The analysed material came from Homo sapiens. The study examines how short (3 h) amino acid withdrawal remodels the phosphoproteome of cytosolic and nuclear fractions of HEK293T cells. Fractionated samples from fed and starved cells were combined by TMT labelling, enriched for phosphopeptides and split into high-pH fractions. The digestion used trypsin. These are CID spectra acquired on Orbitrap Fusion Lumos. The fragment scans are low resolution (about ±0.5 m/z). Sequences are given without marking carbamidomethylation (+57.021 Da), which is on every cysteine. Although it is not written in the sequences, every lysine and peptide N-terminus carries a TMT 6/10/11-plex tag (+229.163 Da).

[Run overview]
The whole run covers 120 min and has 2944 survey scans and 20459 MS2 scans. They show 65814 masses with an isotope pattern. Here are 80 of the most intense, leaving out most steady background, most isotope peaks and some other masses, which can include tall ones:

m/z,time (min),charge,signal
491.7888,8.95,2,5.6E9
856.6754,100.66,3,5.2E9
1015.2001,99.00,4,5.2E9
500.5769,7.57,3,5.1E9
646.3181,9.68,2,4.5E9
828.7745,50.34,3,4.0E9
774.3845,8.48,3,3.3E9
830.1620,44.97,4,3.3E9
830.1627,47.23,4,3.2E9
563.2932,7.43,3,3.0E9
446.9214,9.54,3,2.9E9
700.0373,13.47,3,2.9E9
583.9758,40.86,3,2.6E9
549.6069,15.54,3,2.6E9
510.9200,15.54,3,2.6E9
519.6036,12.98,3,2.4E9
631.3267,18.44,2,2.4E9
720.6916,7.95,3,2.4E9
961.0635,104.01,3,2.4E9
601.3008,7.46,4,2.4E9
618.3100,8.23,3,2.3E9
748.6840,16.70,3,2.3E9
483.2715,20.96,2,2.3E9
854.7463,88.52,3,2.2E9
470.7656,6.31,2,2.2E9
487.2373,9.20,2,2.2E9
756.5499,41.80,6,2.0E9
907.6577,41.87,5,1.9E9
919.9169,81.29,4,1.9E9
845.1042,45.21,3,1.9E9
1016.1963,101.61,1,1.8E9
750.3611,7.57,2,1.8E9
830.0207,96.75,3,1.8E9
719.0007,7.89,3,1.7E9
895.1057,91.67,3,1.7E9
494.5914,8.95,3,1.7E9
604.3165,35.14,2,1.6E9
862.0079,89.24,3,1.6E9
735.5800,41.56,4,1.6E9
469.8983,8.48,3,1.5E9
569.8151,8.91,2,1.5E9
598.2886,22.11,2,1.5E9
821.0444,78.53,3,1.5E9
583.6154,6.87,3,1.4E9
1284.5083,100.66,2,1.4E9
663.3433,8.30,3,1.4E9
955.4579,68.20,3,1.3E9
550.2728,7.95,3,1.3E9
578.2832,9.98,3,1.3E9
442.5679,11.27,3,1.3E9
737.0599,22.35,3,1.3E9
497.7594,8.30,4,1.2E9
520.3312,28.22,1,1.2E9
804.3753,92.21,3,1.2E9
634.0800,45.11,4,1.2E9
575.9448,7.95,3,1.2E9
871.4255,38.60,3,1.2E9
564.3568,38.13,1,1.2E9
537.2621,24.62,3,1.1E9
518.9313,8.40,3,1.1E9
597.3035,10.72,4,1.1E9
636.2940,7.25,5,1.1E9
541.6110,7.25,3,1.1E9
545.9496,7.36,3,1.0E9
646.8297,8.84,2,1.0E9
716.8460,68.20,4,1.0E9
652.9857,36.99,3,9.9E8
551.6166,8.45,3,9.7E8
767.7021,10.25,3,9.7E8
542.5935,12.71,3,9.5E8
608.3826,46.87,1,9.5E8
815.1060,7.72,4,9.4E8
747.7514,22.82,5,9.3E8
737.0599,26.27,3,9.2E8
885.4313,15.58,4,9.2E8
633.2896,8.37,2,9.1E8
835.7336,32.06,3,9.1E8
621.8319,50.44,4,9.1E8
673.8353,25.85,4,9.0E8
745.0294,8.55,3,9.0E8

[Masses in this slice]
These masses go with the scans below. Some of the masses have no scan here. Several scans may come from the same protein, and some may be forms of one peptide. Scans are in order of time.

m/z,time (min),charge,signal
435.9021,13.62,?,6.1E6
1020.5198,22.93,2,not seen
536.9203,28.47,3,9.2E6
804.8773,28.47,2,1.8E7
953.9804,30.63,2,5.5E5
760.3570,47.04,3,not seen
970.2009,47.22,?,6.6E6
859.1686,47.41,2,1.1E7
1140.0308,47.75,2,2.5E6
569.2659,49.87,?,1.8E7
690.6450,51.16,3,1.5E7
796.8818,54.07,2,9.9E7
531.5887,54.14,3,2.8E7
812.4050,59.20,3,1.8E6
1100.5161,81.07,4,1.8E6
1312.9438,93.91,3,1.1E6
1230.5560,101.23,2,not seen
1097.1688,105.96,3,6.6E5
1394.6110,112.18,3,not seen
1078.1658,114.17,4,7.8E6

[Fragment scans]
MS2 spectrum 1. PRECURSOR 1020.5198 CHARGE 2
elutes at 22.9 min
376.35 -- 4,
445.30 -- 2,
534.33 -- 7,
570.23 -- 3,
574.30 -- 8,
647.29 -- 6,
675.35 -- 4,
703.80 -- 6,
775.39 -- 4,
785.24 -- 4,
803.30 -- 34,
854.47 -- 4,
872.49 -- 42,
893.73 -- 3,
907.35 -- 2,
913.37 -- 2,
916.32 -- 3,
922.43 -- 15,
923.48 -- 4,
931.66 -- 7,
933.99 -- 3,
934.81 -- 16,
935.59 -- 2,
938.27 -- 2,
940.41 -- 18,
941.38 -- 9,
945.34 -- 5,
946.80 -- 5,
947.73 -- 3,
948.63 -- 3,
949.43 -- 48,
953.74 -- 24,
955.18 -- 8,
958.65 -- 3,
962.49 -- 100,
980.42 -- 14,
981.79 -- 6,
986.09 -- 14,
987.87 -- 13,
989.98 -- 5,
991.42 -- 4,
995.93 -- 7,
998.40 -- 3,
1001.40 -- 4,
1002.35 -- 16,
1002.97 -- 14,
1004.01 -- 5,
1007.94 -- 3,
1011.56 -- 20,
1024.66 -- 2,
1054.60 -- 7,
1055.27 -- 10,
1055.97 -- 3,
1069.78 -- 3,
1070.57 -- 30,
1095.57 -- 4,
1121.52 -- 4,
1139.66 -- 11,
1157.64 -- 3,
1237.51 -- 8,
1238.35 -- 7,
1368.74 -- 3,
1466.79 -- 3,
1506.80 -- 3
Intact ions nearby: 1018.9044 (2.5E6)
Ion assignments: 376.35 (y1+), 445.30 (b2+), 534.33 (y3+), 574.30 (b3+), 675.35 (b4+), 803.30 (b5+), 854.47 (y6-H2O+), 872.49 (y6+), 1001.40 (b7+), 1011.56 (precursor-H2O++), 1070.57 (b8-H3PO4+), 1139.66 (y9-H3PO4+), 1368.74 (y11-H3PO4+), 1466.79 (y11+), 1506.80 (b11+)
Suggested sequence: NTETQPTS(ph)PQLGTK
How sure: secure

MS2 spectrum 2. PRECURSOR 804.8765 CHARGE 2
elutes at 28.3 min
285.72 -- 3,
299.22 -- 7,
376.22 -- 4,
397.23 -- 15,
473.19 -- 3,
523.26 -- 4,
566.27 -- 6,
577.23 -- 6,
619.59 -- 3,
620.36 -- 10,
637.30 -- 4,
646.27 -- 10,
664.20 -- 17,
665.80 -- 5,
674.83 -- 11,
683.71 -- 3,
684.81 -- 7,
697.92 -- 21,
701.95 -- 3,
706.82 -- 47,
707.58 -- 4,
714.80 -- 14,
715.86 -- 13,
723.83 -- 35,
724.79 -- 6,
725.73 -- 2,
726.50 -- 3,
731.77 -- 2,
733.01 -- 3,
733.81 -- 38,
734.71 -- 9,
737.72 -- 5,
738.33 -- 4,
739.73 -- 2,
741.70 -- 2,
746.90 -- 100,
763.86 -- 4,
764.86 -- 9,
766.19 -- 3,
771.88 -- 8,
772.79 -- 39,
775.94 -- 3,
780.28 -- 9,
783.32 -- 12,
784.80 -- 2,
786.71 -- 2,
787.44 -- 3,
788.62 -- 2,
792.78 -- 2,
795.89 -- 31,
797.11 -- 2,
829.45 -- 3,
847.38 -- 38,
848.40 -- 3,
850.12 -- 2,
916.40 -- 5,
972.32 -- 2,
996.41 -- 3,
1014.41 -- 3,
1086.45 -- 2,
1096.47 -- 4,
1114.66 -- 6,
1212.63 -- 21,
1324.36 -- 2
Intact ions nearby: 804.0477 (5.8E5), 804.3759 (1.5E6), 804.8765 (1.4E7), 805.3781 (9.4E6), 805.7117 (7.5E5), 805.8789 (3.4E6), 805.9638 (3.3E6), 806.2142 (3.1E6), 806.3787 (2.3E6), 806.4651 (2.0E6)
Ion assignments: 376.22 (y1+), 397.23 (b1+), 523.26 (y2+), 577.23 (b3-H2O+), 620.36 (y3-NH3+), 637.30 (y3+), 664.20 (b4-H3PO4+), 795.89 (precursor-H2O++), 847.38 (y5+), 848.40 (y5+ isotope), 916.40 (y6-H3PO4+), 972.32 (b6+), 996.41 (y6-H2O+), 1014.41 (y6+), 1086.45 (b7+), 1114.66 (y8-H3PO4+), 1212.63 (y8+)
Suggested sequence: S(ph)PTS(ph)PLNM(ox)K
How sure: probable

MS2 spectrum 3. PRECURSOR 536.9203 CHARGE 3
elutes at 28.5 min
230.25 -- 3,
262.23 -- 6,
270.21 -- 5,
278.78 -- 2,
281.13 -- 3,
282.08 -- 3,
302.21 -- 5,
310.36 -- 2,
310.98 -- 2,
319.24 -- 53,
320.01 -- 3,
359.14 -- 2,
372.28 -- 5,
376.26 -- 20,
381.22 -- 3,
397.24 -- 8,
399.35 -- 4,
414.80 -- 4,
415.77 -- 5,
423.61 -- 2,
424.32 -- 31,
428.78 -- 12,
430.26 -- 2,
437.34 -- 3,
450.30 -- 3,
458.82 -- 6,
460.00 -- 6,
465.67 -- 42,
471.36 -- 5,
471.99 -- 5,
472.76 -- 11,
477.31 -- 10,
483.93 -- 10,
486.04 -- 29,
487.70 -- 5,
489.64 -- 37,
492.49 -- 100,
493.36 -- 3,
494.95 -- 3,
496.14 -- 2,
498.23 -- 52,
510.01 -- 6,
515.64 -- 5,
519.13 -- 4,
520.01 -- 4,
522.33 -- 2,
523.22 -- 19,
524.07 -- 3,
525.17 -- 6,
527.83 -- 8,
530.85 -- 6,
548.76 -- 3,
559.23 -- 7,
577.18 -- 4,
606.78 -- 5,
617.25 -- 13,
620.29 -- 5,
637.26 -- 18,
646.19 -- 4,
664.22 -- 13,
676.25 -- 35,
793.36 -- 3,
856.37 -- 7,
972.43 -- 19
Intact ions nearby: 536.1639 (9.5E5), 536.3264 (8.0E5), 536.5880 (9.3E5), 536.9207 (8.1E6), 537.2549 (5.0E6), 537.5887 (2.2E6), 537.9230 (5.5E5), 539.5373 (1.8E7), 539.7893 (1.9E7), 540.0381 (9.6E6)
Same neutral mass as scan 2, at another charge and at about the same time. Recurring here: scan 2's b1+, b6+, y1+, y2+ and y3+.
Ion assignments: 319.24 (y3++), 376.26 (y1+), 397.24 (b1+), 424.32 (y5++), 458.82 (y6-H3PO4++), 523.22 (y2+), 524.07 (y2+ isotope), 606.78 (y8++), 617.25 (b8++), 637.26 (y3+), 664.22 (b4-H3PO4+), 972.43 (b6+)
Suggested sequence: S(ph)PTS(ph)PLNM(ox)K
How sure: probable
Next best: S(ph)PT(ph)SPLNM(ox)K (outside chance)
The site of the modification is ambiguous.

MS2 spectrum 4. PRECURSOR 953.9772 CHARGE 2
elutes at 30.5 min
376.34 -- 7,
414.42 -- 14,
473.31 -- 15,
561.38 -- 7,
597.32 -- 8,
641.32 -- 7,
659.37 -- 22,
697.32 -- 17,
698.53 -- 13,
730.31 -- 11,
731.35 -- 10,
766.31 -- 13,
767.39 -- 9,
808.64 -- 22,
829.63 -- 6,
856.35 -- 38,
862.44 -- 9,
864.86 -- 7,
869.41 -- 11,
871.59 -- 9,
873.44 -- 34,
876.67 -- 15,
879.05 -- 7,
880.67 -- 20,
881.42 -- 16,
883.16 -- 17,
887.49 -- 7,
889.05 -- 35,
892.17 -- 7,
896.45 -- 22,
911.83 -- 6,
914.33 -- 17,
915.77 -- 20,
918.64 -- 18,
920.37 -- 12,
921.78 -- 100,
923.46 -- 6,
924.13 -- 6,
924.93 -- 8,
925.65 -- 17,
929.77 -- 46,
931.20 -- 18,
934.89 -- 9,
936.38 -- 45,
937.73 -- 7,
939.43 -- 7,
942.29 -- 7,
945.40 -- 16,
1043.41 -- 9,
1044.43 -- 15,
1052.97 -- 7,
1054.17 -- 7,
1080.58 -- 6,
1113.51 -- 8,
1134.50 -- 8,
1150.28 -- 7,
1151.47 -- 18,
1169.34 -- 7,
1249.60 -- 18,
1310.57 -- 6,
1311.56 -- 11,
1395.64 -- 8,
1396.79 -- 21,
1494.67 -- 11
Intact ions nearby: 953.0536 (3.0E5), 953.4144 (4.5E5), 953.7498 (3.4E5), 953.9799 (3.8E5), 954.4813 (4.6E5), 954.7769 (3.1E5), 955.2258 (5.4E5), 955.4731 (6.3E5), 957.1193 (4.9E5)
Ion assignments: 376.34 (y1+), 414.42 (b2+), 473.31 (y2+), 697.32 (b5+), 730.31 (y4+), 766.31 (b6-H3PO4+), 1043.41 (y7+), 1044.43 (b8-H2O+), 1395.64 (y11-H3PO4+), 1396.79 (y10+)
Suggested sequence: AIPADS(ph)PTDQEPK
How sure: favoured
Next best: WGGIMVYNVDS(ph)K (outside chance)

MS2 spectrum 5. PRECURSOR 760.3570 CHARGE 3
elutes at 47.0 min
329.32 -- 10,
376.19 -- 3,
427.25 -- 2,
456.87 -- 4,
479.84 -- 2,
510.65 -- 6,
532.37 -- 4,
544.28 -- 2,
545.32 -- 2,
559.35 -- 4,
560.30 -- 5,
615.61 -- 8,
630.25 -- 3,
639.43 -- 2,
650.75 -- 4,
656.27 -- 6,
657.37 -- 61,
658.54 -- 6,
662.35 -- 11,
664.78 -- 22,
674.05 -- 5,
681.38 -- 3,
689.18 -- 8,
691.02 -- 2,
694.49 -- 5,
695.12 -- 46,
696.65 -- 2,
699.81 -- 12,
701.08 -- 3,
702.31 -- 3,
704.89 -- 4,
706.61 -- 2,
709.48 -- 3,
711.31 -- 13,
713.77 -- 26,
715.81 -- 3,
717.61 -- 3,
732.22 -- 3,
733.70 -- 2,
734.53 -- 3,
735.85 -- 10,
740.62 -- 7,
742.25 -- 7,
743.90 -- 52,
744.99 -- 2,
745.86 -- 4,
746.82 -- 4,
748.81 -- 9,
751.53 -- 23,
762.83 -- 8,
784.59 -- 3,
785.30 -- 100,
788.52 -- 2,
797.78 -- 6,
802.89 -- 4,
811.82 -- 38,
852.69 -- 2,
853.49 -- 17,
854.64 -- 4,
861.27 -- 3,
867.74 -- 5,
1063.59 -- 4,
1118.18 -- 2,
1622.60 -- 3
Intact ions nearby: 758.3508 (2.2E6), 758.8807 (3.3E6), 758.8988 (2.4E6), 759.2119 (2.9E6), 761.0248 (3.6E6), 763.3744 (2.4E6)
Ion assignments: 329.32 (y4++), 376.19 (y1+), 532.37 (y8++), 560.30 (y3+), 639.43 (y4-H2O+), 657.37 (y4+), 658.54 (y4+ isotope), 664.78 (b9-H3PO4++), 713.77 (b9++ or b10-H3PO4++), 762.83 (b11-H3PO4++), 785.30 (y12-H2O++), 811.82 (b11++), 853.49 (y6+), 854.64 (y6+ isotope), 1063.59 (y8+), 1622.60 (b11+)
Suggested sequence: S(ph)QS(ph)RSNS(ph)PLPVPPSK
How sure: outside chance
Next best: SQS(ph)RS(ph)NS(ph)PLPVPPSK (outside chance); S(ph)QSRS(ph)NS(ph)PLPVPPSK (outside chance)
The site of the modification is ambiguous.

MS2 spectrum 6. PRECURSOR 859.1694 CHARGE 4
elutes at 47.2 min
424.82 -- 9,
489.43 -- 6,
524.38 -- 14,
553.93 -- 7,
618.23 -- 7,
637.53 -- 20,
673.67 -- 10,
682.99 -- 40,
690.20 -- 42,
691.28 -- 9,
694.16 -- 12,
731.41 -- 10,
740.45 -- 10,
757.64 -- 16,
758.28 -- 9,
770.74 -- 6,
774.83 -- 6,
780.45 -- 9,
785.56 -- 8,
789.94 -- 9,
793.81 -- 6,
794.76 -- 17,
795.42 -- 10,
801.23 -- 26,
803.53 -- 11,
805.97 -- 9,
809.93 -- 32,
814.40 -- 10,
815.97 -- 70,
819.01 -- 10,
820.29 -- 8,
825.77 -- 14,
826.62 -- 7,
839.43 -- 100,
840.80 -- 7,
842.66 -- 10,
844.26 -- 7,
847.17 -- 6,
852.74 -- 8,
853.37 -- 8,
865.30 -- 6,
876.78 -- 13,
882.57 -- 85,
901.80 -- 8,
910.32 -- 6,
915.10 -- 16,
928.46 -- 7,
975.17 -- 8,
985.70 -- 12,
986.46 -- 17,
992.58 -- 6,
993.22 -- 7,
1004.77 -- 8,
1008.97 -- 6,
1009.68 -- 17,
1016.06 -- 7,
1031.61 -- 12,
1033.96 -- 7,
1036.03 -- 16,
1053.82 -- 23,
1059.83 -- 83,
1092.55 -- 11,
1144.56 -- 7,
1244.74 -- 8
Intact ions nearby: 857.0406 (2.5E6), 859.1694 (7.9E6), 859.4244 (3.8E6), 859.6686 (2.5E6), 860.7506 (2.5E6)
Ion assignments: 780.45 (y8-H3PO4+), 785.56 (y17-H2O++), 794.76 (y17++), 915.10 (y20++ or b17-H2O++), 1036.03 (y22++)
Suggested sequence: SEESLSSQASGAELLGAGGAPASATPTPALS(ph)PGR
How sure: outside chance
Next best: SEESLSSQASGAELLGAGGAPASATPT(ph)PALSPGR (outside chance)
The site of the modification is ambiguous.

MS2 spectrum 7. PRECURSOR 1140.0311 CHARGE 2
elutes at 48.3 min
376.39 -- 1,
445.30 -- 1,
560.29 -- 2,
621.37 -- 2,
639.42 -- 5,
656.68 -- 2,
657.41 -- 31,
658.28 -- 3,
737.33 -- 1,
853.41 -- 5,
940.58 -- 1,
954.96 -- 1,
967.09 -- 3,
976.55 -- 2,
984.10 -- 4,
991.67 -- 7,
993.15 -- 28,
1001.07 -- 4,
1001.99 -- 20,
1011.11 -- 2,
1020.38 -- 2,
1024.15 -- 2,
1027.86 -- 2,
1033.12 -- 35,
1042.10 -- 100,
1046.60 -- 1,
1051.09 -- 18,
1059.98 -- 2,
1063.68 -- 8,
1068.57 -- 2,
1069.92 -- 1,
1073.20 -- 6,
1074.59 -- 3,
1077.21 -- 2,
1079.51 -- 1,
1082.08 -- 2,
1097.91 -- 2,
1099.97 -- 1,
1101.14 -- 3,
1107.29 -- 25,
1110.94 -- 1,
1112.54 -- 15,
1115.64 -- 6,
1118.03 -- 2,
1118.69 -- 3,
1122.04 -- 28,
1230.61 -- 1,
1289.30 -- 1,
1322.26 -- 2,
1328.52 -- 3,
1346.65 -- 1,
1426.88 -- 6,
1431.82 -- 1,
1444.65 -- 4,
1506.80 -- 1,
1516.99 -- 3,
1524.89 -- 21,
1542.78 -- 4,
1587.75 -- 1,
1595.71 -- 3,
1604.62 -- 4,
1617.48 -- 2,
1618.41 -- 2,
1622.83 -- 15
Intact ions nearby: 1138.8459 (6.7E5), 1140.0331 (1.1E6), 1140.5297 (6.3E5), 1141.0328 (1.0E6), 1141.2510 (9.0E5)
Ion assignments: 639.42 (y4-H2O+), 657.41 (y4+), 658.28 (y4+ isotope), 853.41 (y6+), 1063.68 (y8+), 1328.52 (b9-H3PO4+), 1524.89 (b11-H3PO4+), 1604.62 (b11-H2O+), 1622.83 (b11+)
Suggested sequence: SQS(ph)RS(ph)NS(ph)PLPVPPSK
How sure: uncertain
Next best: S(ph)QS(ph)RSNS(ph)PLPVPPSK (outside chance); S(ph)QSRS(ph)NS(ph)PLPVPPSK (outside chance); S(ph)QS(ph)RS(ph)NSPLPVPPSK (outside chance)
The site of the modification is ambiguous.

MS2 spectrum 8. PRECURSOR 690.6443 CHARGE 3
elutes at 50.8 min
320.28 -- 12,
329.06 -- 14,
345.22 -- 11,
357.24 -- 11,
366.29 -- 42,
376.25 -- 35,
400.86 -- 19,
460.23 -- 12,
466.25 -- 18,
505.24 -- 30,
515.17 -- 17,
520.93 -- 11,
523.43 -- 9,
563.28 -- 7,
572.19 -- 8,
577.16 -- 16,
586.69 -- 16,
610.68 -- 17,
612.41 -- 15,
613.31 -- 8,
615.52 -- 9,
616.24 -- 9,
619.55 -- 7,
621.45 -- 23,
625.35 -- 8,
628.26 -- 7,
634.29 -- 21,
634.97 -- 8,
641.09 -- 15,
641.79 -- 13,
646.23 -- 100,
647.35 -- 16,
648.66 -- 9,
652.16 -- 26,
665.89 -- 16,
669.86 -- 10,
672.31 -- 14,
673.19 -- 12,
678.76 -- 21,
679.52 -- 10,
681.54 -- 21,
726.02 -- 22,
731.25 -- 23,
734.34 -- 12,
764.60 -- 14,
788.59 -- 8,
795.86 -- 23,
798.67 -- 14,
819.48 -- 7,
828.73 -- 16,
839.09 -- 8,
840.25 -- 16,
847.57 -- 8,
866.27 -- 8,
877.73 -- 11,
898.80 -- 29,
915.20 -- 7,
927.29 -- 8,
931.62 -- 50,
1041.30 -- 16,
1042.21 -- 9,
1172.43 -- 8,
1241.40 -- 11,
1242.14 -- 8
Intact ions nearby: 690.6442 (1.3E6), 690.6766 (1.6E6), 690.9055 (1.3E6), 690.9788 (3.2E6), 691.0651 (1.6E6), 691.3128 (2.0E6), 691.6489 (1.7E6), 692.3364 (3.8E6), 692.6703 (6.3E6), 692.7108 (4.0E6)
Ion assignments: 366.29 (y4++), 376.25 (y1+), 466.25 (y6-H3PO4++), 505.24 (y2+), 515.17 (y6++), 523.43 (y7-H3PO4++), 563.28 (b3+), 572.19 (y7++), 586.69 (b8++), 615.52 (y8++), 621.45 (b9-H3PO4++), 634.29 (y3+), 669.86 (b10-H3PO4++), 731.25 (y4+), 734.34 (b11-H3PO4++), 798.67 (b12-H3PO4++ or y12-H3PO4++), 840.25 (b5+), 847.57 (y12++ or b12++), 927.29 (b6+), 1041.30 (b7+), 1042.21 (b7+ isotope), 1172.43 (b8+), 1241.40 (b9-H3PO4+)
Suggested sequence: FGEYNSNMS(ph)PEEK
How sure: secure

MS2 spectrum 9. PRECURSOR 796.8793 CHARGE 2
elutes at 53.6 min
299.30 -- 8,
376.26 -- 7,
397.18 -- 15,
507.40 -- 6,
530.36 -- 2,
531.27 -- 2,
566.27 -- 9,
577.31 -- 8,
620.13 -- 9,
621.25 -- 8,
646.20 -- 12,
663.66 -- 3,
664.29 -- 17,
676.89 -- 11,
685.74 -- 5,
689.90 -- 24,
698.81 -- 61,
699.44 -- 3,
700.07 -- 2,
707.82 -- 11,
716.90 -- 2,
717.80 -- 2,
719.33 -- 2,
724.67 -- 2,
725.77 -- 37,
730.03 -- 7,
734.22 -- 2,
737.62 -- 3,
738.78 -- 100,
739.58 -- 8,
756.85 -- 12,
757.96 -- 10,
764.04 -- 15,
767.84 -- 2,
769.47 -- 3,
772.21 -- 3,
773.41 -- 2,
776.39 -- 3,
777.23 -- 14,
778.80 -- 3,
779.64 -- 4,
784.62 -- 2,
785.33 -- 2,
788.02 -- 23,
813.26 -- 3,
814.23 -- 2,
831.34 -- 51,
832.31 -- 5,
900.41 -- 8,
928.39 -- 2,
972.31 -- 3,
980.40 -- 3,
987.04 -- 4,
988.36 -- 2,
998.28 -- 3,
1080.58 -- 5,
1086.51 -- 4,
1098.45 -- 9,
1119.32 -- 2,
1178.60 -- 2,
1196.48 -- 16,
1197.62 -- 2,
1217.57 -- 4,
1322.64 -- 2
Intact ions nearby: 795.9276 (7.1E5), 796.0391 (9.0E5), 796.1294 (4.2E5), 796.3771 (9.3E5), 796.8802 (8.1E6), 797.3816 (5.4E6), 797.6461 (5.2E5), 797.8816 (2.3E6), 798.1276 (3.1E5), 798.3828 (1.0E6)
Compared with scan 2, the neutral mass is about 15.99 Da lighter. Shared peaks include scan 2's b1+, b6+, b7+ and y1+. Moved by the same mass: scan 2's y2+ to 507.40, y5+ to 831.34, y6+ to 998.28, y8+ to 1196.48.
Ion assignments: 376.26 (y1+), 397.18 (b1+), 507.40 (y2+), 577.31 (b3-H2O+), 664.29 (b4-H3PO4+), 788.02 (precursor-H2O++), 831.34 (y5+), 832.31 (y5+ isotope), 900.41 (y6-H3PO4+), 972.31 (b6+), 980.40 (y6-H2O+), 988.36 (b7-H3PO4+), 998.28 (y6+), 1086.51 (b7+), 1098.45 (y8-H3PO4+), 1119.32 (b8-H3PO4+), 1196.48 (y8+), 1197.62 (y8+ isotope), 1217.57 (b8+)
Suggested sequence: S(ph)PTS(ph)PLNMK
How sure: probable

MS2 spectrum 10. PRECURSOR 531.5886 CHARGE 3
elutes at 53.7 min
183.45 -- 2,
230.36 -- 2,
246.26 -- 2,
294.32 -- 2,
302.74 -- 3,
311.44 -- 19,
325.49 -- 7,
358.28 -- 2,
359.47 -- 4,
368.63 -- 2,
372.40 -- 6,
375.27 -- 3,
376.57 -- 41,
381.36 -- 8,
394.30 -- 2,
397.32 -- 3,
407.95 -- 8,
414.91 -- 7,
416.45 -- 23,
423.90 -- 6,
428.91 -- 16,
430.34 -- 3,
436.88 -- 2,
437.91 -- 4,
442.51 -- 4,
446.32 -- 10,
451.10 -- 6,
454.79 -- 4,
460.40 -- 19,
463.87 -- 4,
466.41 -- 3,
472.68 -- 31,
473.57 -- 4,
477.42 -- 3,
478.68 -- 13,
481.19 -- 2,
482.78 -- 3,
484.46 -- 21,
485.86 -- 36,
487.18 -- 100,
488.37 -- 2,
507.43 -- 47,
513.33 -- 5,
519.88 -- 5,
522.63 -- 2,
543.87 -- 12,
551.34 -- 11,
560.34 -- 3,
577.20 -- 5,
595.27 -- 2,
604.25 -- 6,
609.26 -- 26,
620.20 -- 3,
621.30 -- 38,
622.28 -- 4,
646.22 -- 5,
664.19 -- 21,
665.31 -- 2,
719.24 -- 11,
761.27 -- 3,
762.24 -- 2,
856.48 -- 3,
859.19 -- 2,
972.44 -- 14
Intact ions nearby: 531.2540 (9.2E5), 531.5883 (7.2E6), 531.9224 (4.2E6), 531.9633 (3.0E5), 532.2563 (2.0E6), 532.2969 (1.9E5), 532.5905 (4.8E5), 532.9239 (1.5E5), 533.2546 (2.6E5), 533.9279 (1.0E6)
The same neutral mass as scan 9, at another charge and at about the same time. The peaks in common include that scan's b1+, b6+, y1+ and y2+.
Ion assignments: 311.44 (y3++), 376.57 (y1+), 381.36 (b5-H3PO4++), 397.32 (b1+), 416.45 (y5++), 430.34 (b5++), 437.91 (b6-H3PO4++), 487.18 (b6++), 507.43 (y2+), 543.87 (b7++), 560.34 (b8-H3PO4++), 595.27 (b3+), 609.26 (b8++), 621.30 (y3+), 622.28 (y3+ isotope), 972.44 (b6+)
Suggested sequence: S(ph)PTS(ph)PLNMK
How sure: probable
Next best: S(ph)PT(ph)SPLNMK (outside chance)
The site of the modification is ambiguous.

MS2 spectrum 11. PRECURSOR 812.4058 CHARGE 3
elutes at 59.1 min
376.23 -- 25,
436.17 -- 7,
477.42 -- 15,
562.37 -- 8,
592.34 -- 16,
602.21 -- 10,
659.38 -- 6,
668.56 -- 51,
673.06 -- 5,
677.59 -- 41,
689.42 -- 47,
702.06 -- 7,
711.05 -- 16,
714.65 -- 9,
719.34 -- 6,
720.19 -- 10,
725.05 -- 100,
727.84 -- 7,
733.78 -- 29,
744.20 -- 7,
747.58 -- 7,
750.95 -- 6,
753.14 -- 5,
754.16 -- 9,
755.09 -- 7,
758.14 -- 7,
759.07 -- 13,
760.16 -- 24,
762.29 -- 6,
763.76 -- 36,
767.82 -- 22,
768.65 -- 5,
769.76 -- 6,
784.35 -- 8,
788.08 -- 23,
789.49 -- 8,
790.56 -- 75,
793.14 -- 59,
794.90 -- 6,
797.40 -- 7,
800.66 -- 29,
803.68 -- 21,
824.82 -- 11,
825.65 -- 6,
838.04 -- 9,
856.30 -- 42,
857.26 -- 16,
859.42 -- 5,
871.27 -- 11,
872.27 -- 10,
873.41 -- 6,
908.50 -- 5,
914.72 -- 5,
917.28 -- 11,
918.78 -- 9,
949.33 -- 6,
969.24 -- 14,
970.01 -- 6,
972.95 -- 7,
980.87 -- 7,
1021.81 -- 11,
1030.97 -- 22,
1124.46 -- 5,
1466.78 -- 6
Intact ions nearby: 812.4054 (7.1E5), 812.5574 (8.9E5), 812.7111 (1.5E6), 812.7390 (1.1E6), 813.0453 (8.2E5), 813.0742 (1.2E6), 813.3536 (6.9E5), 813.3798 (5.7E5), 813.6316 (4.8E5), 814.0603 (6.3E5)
Ion assignments: 376.23 (y1+), 436.17 (y6-H3PO4++), 592.34 (y3+ or b3+), 668.56 (b10-H2O++), 677.59 (b10++), 689.42 (y4+), 725.05 (b11-H2O++), 733.78 (b11++), 790.56 (b12++), 824.82 (b13-H3PO4++), 856.30 (y5+), 857.26 (y5+ isotope), 917.28 (b15-H3PO4++), 972.95 (y16-H3PO4++), 1030.97 (b16++), 1124.46 (b8+), 1466.78 (b11+)
Suggested sequence: YQAQSSTEQTLLS(ph)PSEK
How sure: probable

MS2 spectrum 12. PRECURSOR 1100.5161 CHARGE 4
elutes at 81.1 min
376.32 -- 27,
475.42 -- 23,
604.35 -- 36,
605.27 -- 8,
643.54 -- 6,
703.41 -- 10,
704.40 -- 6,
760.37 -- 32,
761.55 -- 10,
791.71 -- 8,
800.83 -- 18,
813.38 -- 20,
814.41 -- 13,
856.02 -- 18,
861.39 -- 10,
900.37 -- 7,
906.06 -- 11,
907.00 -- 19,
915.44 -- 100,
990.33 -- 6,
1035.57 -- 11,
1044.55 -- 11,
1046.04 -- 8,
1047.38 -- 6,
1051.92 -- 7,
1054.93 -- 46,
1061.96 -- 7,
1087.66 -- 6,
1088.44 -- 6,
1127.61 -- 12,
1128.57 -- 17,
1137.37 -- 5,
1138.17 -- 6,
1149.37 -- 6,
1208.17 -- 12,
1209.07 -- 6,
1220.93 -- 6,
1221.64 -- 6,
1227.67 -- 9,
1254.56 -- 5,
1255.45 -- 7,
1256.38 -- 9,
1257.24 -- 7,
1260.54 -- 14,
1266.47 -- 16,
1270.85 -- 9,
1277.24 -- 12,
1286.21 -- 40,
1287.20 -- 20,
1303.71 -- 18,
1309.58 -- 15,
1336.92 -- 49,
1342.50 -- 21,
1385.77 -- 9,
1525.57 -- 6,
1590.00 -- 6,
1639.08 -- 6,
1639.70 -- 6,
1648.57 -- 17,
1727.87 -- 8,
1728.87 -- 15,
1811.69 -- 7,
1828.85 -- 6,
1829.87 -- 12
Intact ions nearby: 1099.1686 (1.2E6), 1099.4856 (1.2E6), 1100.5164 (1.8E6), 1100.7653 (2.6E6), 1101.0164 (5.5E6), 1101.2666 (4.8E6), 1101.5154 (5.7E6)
Ion assignments: 376.32 (y1+), 475.42 (y2+), 604.35 (y3+), 605.27 (y3+ isotope), 643.54 (b4+), 703.41 (y4+), 704.40 (y4+ isotope), 760.37 (y5+), 761.55 (y5+ isotope), 813.38 (b6+), 814.41 (b6+ isotope), 861.39 (y6+), 900.37 (b7+), 915.44 (b15++), 1054.93 (b18-H2O++), 1087.66 (y8-H2O+), 1127.61 (b9+ or b19++), 1128.57 (y17-H2O++), 1137.37 (y17++), 1138.17 (y18-H3PO4++), 1227.67 (a10+), 1277.24 (y20-H2O++), 1286.21 (y20++), 1336.92 (y21++), 1727.87 (b14+), 1828.85 (b15+), 1829.87 (y31-H3PO4++)
Suggested sequence: VQGEAVSNIQENTQTPTVQEES(ph)EEEEVDETGVEVK
How sure: favoured
Next best: VQGEAVSNIQENTQTPT(ph)VQEESEEEEVDETGVEVK (outside chance); VQGEAVSNIQENTQTPTVQEESEEEEVDET(ph)GVEVK (outside chance)
The site of the modification is ambiguous.

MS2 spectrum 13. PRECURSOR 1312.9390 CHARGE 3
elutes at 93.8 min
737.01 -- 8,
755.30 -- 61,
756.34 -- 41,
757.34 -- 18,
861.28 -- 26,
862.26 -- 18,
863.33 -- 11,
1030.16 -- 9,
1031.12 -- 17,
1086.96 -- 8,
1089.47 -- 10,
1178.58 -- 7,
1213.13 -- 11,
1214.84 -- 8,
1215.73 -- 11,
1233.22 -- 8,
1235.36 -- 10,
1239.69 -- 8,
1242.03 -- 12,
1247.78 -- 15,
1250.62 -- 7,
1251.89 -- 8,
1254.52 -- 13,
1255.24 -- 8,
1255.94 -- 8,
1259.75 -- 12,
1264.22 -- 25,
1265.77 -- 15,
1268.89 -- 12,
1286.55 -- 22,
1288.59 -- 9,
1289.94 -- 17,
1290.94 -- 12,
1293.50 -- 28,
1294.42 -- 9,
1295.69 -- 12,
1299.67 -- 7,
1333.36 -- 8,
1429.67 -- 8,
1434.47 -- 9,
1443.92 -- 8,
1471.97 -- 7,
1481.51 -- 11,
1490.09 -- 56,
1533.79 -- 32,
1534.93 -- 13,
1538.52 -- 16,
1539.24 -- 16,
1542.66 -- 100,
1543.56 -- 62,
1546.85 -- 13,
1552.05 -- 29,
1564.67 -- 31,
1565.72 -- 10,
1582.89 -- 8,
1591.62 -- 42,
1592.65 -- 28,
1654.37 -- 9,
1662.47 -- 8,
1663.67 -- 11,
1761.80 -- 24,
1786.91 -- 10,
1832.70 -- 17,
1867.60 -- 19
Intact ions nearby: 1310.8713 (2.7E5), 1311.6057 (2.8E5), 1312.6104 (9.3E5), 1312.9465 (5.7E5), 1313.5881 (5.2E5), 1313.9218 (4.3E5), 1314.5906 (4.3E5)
Ion assignments: none
Suggested sequence: unidentified

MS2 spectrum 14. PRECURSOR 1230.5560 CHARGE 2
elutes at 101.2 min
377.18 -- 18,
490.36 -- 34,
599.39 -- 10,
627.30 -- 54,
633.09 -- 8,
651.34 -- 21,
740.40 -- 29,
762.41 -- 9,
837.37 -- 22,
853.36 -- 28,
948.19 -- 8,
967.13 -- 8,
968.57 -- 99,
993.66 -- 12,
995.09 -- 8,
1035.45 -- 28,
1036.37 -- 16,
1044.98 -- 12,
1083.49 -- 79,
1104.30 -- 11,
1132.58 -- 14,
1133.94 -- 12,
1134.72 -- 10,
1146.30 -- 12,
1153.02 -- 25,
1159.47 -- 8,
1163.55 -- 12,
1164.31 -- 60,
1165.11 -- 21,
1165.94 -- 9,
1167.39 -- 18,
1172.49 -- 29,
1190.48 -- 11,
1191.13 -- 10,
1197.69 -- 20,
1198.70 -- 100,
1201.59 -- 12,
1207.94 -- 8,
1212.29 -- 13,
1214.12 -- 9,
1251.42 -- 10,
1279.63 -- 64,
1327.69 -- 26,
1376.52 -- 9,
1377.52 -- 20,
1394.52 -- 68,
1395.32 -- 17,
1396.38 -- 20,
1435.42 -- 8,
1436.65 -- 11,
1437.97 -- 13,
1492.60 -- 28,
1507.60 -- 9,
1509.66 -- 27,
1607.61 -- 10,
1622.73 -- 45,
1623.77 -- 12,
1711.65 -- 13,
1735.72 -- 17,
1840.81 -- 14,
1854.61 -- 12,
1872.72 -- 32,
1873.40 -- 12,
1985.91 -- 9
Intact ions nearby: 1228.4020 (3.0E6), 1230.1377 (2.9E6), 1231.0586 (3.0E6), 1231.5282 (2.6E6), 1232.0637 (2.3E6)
Ion assignments: 377.18 (b1+), 490.36 (b2+), 599.39 (a3+), 627.30 (b3+), 651.34 (y5+), 740.40 (b4+), 762.41 (y6-H2O+), 837.37 (y7+), 853.36 (b5+), 968.57 (b6+), 993.66 (y17-H3PO4++), 1035.45 (y9-H3PO4+), 1036.37 (y9-H3PO4+ isotope), 1044.98 (b16-H3PO4++), 1083.49 (b7+), 1164.31 (y10-H3PO4+), 1165.11 (y10-H3PO4+ isotope), 1198.70 (b8+), 1279.63 (y11-H3PO4+), 1327.69 (b9+), 1377.52 (y11+), 1394.52 (y12-H3PO4+), 1395.32 (y12-H3PO4+ isotope), 1492.60 (y12+), 1509.66 (y13-H3PO4+), 1607.61 (y13+), 1622.73 (y14-H3PO4+), 1711.65 (b13-H3PO4+), 1735.72 (y15-H3PO4+), 1840.81 (b14-H3PO4+), 1872.72 (y16-H3PO4+), 1985.91 (y17-H3PO4+)
Suggested sequence: FIHLLDDDES(ph)EGEEFTVR
How sure: secure

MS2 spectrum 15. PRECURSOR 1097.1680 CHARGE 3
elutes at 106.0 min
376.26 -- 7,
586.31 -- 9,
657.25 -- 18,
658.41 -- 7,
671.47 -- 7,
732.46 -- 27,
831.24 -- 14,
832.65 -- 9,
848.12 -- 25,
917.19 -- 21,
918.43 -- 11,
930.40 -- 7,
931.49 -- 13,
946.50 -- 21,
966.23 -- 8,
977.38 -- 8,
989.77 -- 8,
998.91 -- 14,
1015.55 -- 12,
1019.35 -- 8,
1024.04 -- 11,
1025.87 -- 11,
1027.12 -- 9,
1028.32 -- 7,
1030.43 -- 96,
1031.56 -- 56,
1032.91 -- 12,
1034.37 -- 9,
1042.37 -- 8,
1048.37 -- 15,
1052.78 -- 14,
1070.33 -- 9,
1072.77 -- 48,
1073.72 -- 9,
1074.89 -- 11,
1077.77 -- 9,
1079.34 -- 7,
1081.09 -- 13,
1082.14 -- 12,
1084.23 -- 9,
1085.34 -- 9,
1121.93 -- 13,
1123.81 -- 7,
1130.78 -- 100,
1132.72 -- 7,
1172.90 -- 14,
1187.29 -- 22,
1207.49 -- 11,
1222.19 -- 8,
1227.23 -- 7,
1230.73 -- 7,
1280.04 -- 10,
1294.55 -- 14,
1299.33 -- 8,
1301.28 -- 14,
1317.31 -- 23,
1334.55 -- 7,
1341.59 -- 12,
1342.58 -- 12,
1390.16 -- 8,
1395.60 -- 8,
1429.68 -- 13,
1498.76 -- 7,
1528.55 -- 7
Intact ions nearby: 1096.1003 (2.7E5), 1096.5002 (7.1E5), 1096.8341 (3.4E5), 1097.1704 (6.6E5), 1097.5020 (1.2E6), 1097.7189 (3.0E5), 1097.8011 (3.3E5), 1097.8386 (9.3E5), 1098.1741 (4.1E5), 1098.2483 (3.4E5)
Ion assignments: 586.31 (b3+), 657.25 (b4+), 658.41 (b4+ isotope), 671.47 (b10++), 732.46 (y6+), 831.24 (y7+), 848.12 (y15++), 917.19 (b6+), 931.49 (y16++), 946.50 (y8+), 998.91 (b16++), 1015.55 (y18-H2O++), 1030.43 (b7+), 1031.56 (b7+ isotope), 1032.91 (y19-H3PO4++ or b17-H2O++), 1072.77 (y19-H2O++), 1123.81 (b19-H3PO4++), 1130.78 (y20++), 1172.90 (b19++), 1187.29 (y21++), 1207.49 (y10+), 1230.73 (b21-H3PO4++), 1280.04 (b21++), 1294.55 (y11+), 1317.31 (y23++), 1341.59 (b10+), 1342.58 (b10+ isotope), 1395.60 (y12+)
Suggested sequence: NLEAPYIPDVSS(ph)PSDTSNFDVDDDVLR
How sure: favoured
Next best: NLEAPYIPDVSSPS(ph)DTSNFDVDDDVLR (outside chance); NLEAPYIPDVS(ph)SPSDTSNFDVDDDVLR (outside chance)
The site of the modification is ambiguous.

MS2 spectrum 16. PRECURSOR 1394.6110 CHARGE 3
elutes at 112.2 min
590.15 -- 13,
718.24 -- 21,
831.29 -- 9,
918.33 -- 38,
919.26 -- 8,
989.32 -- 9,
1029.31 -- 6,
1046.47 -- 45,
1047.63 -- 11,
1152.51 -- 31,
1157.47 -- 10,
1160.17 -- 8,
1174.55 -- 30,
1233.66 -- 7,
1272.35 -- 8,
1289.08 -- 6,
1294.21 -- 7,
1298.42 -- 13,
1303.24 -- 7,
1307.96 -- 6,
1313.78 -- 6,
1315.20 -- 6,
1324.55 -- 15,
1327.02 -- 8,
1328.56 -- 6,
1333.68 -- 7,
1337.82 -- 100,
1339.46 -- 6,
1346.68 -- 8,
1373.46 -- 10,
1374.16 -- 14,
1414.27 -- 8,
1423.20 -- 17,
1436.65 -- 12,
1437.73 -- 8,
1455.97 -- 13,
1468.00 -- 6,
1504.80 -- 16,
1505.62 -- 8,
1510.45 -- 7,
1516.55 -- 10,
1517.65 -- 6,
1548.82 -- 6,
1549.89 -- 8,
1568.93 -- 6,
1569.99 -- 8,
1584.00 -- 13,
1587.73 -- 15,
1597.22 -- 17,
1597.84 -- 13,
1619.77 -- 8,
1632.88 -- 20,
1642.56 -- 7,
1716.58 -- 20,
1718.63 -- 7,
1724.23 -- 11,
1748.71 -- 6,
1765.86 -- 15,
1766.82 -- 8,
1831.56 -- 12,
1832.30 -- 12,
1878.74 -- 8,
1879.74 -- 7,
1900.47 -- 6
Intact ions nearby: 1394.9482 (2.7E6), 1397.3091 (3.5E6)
Ion assignments: 590.15 (y5+), 718.24 (y6+), 831.29 (y7+), 918.33 (y8+), 919.26 (y8+ isotope), 989.32 (y9+), 1046.47 (y10+), 1047.63 (y10+ isotope), 1152.51 (b20++), 1157.47 (b9+ or y11-NH3+), 1160.17 (b21-H3PO4++), 1174.55 (y11+), 1233.66 (y23++), 1272.35 (b10+), 1289.08 (y24-H2O++), 1298.42 (y24++), 1307.96 (b23-H2O++), 1324.55 (b24-H3PO4++ or y25-H2O++), 1333.68 (y25++), 1337.82 (y12+), 1373.46 (a11+ or b24++), 1414.27 (b25-H2O++), 1423.20 (b25++), 1436.65 (y13+), 1437.73 (y13+ isotope), 1455.97 (y27++ or b26-H3PO4++), 1504.80 (b26++ or y28-NH3++), 1516.55 (b12+), 1517.65 (b12+ isotope), 1549.89 (y14+), 1584.00 (b29-H3PO4++), 1597.22 (b28++), 1632.88 (b29++), 1716.58 (b14+), 1724.23 (b31-H2O++ or b31-NH3++), 1748.71 (y16-NH3+), 1765.86 (y16+), 1766.82 (y16+ isotope), 1831.56 (b15+), 1832.30 (b33++)
Suggested sequence: GGSS(ph)DLSDEDEDAEDSSANIITDLVYQGASLQAQTDR
How sure: uncertain
Next best: GGS(ph)SDLSDEDEDAEDSSANIITDLVYQGASLQAQTDR (outside chance); GGSSDLS(ph)DEDEDAEDSSANIITDLVYQGASLQAQTDR (outside chance)
The site of the modification is ambiguous.

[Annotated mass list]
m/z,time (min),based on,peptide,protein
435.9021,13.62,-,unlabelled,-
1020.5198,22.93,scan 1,NTETQPTS(ph)PQLGTK,BRD1
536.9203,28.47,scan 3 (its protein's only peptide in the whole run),S(ph)PTS(ph)PLNM(ox)K (site uncertain),SMARCA1 (rests on one peptide)
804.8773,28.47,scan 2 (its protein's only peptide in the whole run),S(ph)PTS(ph)PLNM(ox)K,SMARCA1 (rests on one peptide)
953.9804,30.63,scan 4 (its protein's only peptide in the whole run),AIPADS(ph)PTDQEPK (uncertain),"FLVCR1, if the peptide is right (rests on one peptide)"
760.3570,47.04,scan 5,S(ph)QS(ph)RSNS(ph)PLPVPPSK (site uncertain),SRSF6
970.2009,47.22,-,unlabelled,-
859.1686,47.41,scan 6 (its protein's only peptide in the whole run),SEESLSSQASGAELLGAGGAPASATPTPALS(ph)PGR (only a guess),"ARHGAP33, if the peptide is right (rests on one peptide)"
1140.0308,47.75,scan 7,SQS(ph)RS(ph)NS(ph)PLPVPPSK (site uncertain),SRSF6
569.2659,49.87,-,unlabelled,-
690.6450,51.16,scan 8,FGEYNSNMS(ph)PEEK,NOP14
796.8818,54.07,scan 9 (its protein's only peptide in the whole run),S(ph)PTS(ph)PLNMK,SMARCA1 (rests on one peptide)
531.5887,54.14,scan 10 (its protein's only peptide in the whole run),S(ph)PTS(ph)PLNMK (site uncertain),SMARCA1 (rests on one peptide)
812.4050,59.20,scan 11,YQAQSSTEQTLLS(ph)PSEK,-
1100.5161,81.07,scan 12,VQGEAVSNIQENTQTPTVQEES(ph)EEEEVDETGVEVK (site uncertain),NACA
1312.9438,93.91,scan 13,unlabelled,-
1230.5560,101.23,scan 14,FIHLLDDDES(ph)EGEEFTVR,RBPJ
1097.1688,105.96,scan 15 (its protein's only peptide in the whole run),NLEAPYIPDVSS(ph)PSDTSNFDVDDDVLR (site uncertain),CDC42BPB (rests on one peptide)
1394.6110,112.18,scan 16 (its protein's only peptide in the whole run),GGSS(ph)DLSDEDEDAEDSSANIITDLVYQGASLQAQTDR (site uncertain),NOTCH2 (rests on one peptide)
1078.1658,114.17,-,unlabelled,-